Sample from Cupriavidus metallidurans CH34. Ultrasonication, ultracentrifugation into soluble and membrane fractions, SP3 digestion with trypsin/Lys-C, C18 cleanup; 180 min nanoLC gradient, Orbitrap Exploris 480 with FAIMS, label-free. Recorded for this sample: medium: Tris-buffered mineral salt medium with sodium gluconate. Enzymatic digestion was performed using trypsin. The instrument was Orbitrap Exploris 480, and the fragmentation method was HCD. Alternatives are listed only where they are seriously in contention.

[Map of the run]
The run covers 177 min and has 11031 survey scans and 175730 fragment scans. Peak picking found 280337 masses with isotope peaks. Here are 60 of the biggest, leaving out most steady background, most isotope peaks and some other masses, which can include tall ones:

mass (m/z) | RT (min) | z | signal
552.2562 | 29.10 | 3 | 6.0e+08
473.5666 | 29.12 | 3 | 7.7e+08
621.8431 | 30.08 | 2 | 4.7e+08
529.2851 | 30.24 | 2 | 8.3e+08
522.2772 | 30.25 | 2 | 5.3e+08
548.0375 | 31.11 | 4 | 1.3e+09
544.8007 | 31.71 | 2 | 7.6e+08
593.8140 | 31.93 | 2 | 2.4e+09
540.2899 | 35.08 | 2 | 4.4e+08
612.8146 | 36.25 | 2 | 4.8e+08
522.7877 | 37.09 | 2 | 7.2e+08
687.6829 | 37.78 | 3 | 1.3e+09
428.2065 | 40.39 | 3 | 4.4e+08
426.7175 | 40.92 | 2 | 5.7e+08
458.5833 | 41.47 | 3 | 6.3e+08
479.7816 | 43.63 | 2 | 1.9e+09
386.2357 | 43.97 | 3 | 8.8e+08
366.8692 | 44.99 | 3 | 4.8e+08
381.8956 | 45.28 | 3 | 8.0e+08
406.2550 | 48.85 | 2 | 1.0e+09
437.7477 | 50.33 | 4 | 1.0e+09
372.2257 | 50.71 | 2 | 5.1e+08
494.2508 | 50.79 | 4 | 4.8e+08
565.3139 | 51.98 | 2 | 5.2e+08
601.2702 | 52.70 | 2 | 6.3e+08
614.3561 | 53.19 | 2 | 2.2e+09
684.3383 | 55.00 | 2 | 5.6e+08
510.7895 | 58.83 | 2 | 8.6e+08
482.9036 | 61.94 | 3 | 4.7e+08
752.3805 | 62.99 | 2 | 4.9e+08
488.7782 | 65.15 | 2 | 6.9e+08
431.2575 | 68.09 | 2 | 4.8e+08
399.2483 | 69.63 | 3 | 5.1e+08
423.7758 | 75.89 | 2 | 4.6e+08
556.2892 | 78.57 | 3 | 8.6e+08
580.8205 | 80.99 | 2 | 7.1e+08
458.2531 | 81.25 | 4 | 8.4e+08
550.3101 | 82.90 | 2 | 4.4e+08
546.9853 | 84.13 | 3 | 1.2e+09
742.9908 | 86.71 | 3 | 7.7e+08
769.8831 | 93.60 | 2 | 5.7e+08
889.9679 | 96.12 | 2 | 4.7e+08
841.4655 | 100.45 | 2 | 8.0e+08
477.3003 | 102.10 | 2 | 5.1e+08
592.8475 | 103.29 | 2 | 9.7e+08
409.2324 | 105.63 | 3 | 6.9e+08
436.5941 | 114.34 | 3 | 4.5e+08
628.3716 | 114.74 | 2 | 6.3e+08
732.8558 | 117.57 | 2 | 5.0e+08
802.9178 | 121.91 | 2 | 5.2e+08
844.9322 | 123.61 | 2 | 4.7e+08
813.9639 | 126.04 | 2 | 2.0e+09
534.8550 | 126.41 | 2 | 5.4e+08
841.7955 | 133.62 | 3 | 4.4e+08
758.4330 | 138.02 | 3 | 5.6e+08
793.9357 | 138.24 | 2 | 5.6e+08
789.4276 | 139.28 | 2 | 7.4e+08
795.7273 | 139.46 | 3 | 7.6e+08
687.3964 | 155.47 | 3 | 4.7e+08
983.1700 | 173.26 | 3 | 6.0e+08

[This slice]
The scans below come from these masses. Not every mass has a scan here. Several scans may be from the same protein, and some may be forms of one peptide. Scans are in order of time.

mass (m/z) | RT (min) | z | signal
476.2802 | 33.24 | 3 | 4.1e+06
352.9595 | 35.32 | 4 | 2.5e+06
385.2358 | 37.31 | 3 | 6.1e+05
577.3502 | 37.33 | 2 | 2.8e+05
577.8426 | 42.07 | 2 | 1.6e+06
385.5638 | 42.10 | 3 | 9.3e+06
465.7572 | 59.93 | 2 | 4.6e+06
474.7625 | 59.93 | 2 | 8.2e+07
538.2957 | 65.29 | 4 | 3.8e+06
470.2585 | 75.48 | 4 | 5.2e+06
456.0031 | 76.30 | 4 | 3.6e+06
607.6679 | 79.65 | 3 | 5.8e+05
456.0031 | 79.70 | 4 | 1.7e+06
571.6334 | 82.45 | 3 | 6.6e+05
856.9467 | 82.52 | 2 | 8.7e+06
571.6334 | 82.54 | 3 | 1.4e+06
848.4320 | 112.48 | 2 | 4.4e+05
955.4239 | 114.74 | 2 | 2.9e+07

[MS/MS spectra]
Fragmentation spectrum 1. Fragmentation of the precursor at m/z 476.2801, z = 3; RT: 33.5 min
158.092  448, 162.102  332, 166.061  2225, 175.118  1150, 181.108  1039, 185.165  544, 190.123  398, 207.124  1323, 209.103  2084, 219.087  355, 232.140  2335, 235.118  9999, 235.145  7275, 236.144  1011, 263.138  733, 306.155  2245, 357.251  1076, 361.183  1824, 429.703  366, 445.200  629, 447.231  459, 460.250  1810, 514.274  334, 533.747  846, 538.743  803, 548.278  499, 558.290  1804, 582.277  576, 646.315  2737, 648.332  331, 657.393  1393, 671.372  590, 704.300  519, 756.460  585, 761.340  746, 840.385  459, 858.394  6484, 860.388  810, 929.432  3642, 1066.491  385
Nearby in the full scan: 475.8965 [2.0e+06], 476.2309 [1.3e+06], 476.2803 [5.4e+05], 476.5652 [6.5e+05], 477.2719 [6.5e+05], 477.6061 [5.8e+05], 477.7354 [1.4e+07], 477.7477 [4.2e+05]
Plausible peptides:
* SGKGDIIVN[+0.9840]GKPIK (prob. 75%)
Fragment assignments:
357.251 → y3 +PIK
657.393 → y6 +N[+0.9840]GK
756.460 → y7 +V
445.200 → b5
558.290 → b6 +I
671.372 → b7 +I

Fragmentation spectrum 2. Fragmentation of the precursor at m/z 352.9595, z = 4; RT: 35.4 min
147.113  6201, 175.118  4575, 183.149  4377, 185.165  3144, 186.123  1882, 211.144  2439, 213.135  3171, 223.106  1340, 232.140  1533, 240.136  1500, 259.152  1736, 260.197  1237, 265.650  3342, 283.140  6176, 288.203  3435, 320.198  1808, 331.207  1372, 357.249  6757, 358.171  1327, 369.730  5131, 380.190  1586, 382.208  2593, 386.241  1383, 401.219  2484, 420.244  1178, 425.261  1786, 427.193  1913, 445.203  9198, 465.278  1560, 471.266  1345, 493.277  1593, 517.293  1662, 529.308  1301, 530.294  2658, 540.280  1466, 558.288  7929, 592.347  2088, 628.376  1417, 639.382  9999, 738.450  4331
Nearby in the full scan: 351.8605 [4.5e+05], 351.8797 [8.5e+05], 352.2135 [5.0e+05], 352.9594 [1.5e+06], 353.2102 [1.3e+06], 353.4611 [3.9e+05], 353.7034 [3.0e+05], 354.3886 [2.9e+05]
Plausible peptides:
* SGKGDIIVN[-17.0265]GKPIK (prob. 75%)
Fragment assignments:
147.113 → y1 +K
260.197 → y2 +I
357.249 → y3 +P
639.382 → y6 +N[-17.0265]GK
320.198 → y6^2+
738.450 → y7 +V
369.730 → y7^2+
445.203 → b5
223.106 → b5^2+
558.288 → b6 +I
427.193 → b5-H2O
540.280 → b6-H2O
530.294 → a6
183.149 → internal PI-CO
186.123 → internal GK
211.144 → internal PI
283.140 → internal N[-17.0265]GK
358.171 → internal GKGD
380.190 → internal N[-17.0265]GKP
382.208 → internal VN[-17.0265]GK

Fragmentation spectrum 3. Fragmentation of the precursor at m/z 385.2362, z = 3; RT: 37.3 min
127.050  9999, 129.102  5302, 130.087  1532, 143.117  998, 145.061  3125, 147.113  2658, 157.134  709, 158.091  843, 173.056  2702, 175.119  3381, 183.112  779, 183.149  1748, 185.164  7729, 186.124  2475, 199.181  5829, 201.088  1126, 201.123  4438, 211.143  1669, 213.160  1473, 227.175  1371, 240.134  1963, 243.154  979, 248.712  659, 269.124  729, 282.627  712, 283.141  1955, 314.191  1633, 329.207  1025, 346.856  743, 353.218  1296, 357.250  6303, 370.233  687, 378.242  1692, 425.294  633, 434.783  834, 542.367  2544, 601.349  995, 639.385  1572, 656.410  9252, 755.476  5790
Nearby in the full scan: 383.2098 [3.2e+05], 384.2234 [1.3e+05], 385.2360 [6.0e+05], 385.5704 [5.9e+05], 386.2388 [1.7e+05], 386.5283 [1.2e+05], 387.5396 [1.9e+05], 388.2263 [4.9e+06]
Plausible peptides:
* GDIIVNGKPIK (prob. 99%)
Fragment assignments:
147.113 → y1 +K
357.250 → y3 +PI
542.367 → y5 +GK
656.410 → y6 +N
755.476 → y7 +V
378.242 → y7^2+
434.783 → y8^2+ +I
173.056 → b2 +GD
129.102 → y1-H2O
130.087 → y1-NH3
639.385 → y6-NH3
145.061 → a2

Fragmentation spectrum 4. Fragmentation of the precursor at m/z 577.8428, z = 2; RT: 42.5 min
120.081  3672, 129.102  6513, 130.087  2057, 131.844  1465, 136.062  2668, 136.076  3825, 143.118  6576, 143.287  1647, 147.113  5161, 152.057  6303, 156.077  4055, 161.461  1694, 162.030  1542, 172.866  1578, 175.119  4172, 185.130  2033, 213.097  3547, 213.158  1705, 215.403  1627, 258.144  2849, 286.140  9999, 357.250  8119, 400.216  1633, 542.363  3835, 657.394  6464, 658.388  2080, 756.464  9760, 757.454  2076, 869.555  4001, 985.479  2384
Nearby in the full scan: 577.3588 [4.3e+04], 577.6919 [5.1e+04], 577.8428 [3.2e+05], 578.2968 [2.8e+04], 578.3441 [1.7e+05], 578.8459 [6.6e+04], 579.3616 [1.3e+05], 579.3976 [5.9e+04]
Relative to scan 3, this peptide measures about 0.98 Da heavier. Shared peaks include that scan's y1, y3 and y5. Shifted by that mass: that scan's y6 to 657.394, y7 to 756.464.
Plausible peptides:
* GDIIVN[+0.9840]GKPIK (prob. 99%)
Fragment assignments:
147.113 → y1 +K
357.250 → y3 +PI
542.363 → y5 +GK
657.394 → y6 +N[+0.9840]
756.464 → y7 +V
286.140 → b3 +GDI
129.102 → y1-H2O
130.087 → y1-NH3
258.144 → a3
213.158 → internal IV
400.216 → internal VN[+0.9840]GK

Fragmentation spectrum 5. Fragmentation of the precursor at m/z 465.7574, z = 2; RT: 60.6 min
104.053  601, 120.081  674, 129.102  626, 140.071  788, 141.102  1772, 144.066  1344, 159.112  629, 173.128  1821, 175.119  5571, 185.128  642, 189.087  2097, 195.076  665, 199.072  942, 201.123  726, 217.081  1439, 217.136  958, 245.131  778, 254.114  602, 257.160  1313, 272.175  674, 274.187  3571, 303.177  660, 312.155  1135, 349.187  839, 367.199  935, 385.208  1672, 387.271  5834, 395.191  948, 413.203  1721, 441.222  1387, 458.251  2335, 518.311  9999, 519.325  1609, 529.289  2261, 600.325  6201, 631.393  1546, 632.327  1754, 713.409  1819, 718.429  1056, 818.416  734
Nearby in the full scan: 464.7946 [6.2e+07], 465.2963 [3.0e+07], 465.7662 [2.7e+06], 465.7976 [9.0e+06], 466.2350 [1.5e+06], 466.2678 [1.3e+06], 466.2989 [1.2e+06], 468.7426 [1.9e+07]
Plausible peptides:
* [-18.0106]-ETSLMIVR (prob. 75%)
Fragment assignments:
175.119 → y1 +R
274.187 → y2 +V
387.271 → y3 +I
518.311 → y4 +M
631.393 → y5 +L
718.429 → y6 +S
413.203 → b4
257.160 → y2-NH3
195.076 → b2-H2O
395.191 → b4-H2O
385.208 → a4
173.128 → internal SL-CO
189.087 → internal TS
201.123 → internal SL
217.136 → internal LM-CO
245.131 → internal LM
104.053 → Imm-M

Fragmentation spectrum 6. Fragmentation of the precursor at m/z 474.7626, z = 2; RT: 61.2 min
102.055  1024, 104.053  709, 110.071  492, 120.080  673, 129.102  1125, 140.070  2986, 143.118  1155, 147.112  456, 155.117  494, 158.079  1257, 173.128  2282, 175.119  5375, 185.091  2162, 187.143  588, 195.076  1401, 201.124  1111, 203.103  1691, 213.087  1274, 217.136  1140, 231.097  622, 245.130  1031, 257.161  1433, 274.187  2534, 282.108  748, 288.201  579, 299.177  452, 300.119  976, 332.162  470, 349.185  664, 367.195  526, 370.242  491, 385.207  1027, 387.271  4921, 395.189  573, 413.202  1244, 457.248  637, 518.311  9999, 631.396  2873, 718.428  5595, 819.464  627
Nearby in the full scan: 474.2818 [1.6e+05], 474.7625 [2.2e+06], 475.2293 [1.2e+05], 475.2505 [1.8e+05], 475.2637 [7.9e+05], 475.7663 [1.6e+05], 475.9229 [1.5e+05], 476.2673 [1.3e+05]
Plausible peptides:
* ETSLMIVR (prob. 99%)
Fragment assignments:
175.119 → y1 +R
274.187 → y2 +V
387.271 → y3 +I
518.311 → y4 +M
631.396 → y5 +L
718.428 → y6 +S
231.097 → b2 +ET
257.161 → y2-NH3
370.242 → y3-NH3
213.087 → b2-H2O
300.119 → b3-H2O
413.202 → b4-H2O
102.055 → a1
203.103 → a2
173.128 → internal SL-CO
201.124 → internal SL
217.136 → internal LM-CO
245.130 → internal LM
332.162 → internal SLM
104.053 → Imm-M

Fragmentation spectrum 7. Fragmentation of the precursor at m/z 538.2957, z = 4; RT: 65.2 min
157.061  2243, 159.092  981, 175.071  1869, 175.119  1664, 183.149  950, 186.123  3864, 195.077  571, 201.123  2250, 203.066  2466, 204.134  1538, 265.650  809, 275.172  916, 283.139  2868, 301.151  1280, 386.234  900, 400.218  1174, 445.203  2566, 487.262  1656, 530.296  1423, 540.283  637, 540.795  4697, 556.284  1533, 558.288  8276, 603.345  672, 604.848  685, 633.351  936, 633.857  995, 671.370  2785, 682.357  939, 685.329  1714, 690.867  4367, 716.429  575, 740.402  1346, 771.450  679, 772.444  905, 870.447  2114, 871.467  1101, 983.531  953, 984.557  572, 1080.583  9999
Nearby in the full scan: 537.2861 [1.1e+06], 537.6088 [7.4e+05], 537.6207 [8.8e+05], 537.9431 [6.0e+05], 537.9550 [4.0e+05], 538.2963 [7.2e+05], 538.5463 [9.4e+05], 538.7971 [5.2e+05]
Plausible peptides:
* SGKGDIIVNGKPIK[+58.0055]EYFAR (prob. 20%)
* SGKGDIIVNGK[+58.0055]PIKEYFAR (prob. 15%)
Positional isomers that this scan does not fully resolve.
Fragment assignments (best match):
175.119 → y1 +R
556.284 → y4 +YFA
685.329 → y5 +E
690.867 → y11^2+
740.402 → y12^2+ +V
445.203 → b5
558.288 → b6 +I
671.370 → b7 +I
682.357 → y11-NH3^2+
530.296 → a6
301.151 → internal KGD

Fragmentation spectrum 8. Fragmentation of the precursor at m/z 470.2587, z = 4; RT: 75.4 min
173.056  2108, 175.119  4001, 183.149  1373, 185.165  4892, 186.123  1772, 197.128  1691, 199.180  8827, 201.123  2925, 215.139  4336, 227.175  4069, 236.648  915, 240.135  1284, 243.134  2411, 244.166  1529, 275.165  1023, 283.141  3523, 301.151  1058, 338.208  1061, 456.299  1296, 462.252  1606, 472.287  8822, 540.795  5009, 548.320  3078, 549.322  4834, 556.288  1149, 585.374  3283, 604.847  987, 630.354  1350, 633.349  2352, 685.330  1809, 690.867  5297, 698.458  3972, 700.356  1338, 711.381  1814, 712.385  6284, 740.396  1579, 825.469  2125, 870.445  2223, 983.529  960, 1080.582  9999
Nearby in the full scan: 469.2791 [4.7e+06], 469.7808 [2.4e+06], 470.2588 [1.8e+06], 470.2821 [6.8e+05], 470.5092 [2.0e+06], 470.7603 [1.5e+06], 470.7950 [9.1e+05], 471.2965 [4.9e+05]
Plausible peptides:
* GDIIVNGKPIK[+58.0055]EYFAR (prob. 20%)
* GDIIVNGK[+58.0055]PIKEYFAR (prob. 15%)
Positional isomers that this scan does not fully resolve.
Fragment assignments (best match):
175.119 → y1 +R
556.288 → y4 +YFA
685.330 → y5 +E
690.867 → y11^2+
740.396 → y12^2+ +V
173.056 → b2 +GD

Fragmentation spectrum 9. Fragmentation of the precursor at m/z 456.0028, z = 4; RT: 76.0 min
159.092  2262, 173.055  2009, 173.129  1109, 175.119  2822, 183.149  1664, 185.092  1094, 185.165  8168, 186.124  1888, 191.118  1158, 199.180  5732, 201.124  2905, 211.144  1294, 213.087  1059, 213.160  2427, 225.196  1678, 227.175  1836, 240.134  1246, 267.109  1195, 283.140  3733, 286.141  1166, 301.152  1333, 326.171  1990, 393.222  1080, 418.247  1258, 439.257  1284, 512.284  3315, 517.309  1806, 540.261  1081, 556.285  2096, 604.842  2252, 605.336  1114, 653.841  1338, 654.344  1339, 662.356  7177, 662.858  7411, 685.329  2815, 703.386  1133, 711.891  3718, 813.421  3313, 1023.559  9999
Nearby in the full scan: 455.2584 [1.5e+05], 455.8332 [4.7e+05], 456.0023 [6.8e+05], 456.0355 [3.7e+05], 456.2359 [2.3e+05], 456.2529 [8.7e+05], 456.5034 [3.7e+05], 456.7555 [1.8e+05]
Relative to scan 4, the neutral mass is about 666.31 Da heavier. The peaks in common include scan 4's b3. Moved by the same mass: that scan's y1 to 813.421 (y6 here), y3 to 1023.559 (y8 here).
Plausible peptides:
* GDIIVN[+0.9840]GKPIKEYFAR (prob. 90%)
Fragment assignments:
175.119 → y1 +R
393.222 → y3 +FA
556.285 → y4 +Y
685.329 → y5 +E
813.421 → y6 +K
1023.559 → y8 +PI
512.284 → y8^2+
604.842 → y10^2+ +GK
662.356 → y11^2+ +N[+0.9840]
711.891 → y12^2+ +V
173.055 → b2 +GD
286.141 → b3 +I
653.841 → y11-NH3^2+
183.149 → internal PI-CO
185.165 → internal IV-CO
186.124 → internal GK
199.180 → internal II-CO
211.144 → internal PI
213.160 → internal IV
227.175 → internal II
301.152 → internal N[+0.9840]GK
654.344 → y11-NH3^2+ 13C
662.858 → y11^2+ 13C

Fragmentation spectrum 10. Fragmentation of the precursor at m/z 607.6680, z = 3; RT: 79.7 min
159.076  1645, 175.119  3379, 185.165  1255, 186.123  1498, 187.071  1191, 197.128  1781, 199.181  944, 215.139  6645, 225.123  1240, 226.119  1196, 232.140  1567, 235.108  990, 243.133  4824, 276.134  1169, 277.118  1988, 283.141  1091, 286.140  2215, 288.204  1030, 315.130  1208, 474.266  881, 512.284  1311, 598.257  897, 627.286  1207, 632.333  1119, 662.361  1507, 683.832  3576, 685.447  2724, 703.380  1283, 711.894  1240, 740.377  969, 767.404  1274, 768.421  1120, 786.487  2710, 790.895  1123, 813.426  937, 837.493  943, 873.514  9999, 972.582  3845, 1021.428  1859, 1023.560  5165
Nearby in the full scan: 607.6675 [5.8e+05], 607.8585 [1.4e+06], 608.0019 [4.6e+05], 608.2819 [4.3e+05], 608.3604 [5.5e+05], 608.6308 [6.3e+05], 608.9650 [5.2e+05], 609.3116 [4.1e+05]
The same neutral mass as scan 9, at another charge, but 4 min later. The peaks in common include that scan's b3, y1, y6, y8, y8^2+, y11^2+ and y12^2+.
Plausible peptides:
* GDIIVN[+0.9840]GKPIKEYFAR (prob. 85%)
Fragment assignments:
175.119 → y1 +R
813.426 → y6
1023.560 → y8 +PI
512.284 → y8^2+
662.361 → y11^2+ +N[+0.9840]GK
711.894 → y12^2+ +V
286.140 → b3 +GDI
703.380 → y12-NH3^2+

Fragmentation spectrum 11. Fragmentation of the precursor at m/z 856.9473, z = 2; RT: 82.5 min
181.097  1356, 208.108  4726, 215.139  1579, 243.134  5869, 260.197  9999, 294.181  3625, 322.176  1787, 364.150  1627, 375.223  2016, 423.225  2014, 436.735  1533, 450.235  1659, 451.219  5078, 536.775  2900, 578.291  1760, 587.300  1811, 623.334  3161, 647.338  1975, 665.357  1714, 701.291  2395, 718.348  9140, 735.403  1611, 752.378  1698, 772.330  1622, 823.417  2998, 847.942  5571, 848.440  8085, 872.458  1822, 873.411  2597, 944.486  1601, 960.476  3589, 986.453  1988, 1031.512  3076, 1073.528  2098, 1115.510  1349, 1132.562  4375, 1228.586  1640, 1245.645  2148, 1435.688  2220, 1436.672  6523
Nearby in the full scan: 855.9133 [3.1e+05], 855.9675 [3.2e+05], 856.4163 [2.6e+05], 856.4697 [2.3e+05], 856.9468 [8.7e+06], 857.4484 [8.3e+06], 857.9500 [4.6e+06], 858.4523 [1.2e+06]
Plausible peptides:
* QPLELTAHAETFDIK (prob. 99%)
Fragment assignments:
260.197 → y2 +IK
375.223 → y3 +D
623.334 → y5 +TF
752.378 → y6 +E
823.417 → y7 +A
960.476 → y8 +H
1031.512 → y9 +A
1132.562 → y10 +T
1245.645 → y11 +L
208.108 → b2-H2O
322.176 → b3-NH3
450.235 → b4-H2O
451.219 → b4-NH3
735.403 → b7-H2O
872.458 → b8-H2O
436.735 → b8-H2O^2+
944.486 → b9-NH3
1073.528 → b10-NH3
536.775 → b10-H2O^2+
587.300 → b11-H2O^2+
1435.688 → b13-H2O
1436.672 → b13-NH3
718.348 → b13-H2O^2+
847.942 → prec-H2O^2+
215.139 → internal LT
243.134 → internal LE
364.150 → internal TFD
848.440 → prec-H2O^2+ 13C

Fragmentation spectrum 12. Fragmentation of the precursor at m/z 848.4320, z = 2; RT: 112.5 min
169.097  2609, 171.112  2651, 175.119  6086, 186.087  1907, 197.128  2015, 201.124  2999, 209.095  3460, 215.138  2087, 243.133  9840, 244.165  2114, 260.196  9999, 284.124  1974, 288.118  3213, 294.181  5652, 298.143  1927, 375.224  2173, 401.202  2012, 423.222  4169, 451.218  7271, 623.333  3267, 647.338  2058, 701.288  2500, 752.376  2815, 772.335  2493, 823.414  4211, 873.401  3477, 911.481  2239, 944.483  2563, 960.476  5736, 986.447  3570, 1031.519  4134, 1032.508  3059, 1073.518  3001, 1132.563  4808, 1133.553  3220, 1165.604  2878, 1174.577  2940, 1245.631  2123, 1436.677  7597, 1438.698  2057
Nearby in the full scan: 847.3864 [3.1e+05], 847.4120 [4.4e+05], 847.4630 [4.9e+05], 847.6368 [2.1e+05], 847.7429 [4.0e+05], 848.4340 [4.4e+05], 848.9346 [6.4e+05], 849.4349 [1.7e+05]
Relative to scan 11, this peptide measures about 17.03 Da lighter. The peaks in common include that scan's y3, y5, y6, y7, y8, y9, y10 and y11.
Plausible peptides:
* [-17.0265]-QPLELTAHAETFDIK (prob. 99%)
Fragment assignments:
260.196 → y2 +IK
375.224 → y3 +D
623.333 → y5 +TF
752.376 → y6 +E
823.414 → y7 +A
960.476 → y8 +H
1031.519 → y9 +A
1132.563 → y10 +T
1245.631 → y11 +L
209.095 → b2 +[-17.0265]-QP
451.218 → b4 +LE
944.483 → b9
1073.518 → b10 +E
1174.577 → b11 +T
1436.677 → b13 +FD
647.338 → b6-H2O
294.181 → a3
423.222 → a4
197.128 → internal LT-H2O
215.138 → internal LT
243.133 → internal LE

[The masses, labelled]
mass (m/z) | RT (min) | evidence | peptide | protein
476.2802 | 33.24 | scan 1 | SGKGDIIVN[+0.9840]GKPIK (uncertain) | rpsI, if the peptide is right
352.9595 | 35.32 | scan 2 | SGKGDIIVN[-17.0265]GKPIK (uncertain) | rpsI, if the peptide is right
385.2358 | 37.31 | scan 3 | GDIIVNGKPIK | rpsI
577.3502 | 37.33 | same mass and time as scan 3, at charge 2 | GDIIVNGKPIK | rpsI
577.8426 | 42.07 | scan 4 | GDIIVN[+0.9840]GKPIK | rpsI
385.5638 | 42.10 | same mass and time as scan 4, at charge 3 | GDIIVN[+0.9840]GKPIK | rpsI
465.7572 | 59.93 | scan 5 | [-18.0106]-ETSLMIVR (uncertain) | rpsI, if the peptide is right
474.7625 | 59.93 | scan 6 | ETSLMIVR | rpsI
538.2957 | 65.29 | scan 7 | SGKGDIIVNGKPIK[+58.0055]EYFAR (only a guess) | rpsI, if the peptide is right
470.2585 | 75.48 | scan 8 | GDIIVNGKPIK[+58.0055]EYFAR (only a guess) | rpsI, if the peptide is right
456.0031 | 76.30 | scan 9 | GDIIVN[+0.9840]GKPIKEYFAR | rpsI
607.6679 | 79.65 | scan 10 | GDIIVN[+0.9840]GKPIKEYFAR | rpsI
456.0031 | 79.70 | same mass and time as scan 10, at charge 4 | GDIIVN[+0.9840]GKPIKEYFAR | rpsI
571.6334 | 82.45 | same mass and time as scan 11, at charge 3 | QPLELTAHAETFDIK | rpsI
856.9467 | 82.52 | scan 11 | QPLELTAHAETFDIK | rpsI
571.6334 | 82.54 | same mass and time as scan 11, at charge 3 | QPLELTAHAETFDIK | rpsI
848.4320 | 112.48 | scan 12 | [-17.0265]-QPLELTAHAETFDIK | rpsI
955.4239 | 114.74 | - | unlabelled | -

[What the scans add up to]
- Scans 3, 4, 6, 9, 10, 11 and 12: 4 peptides of Small ribosomal subunit protein uS9 (rpsI, Q1LRC9). These scans cover residues 26-64 of its 130 residues. Scans 1, 2, 5, 7 and 8 may belong here too.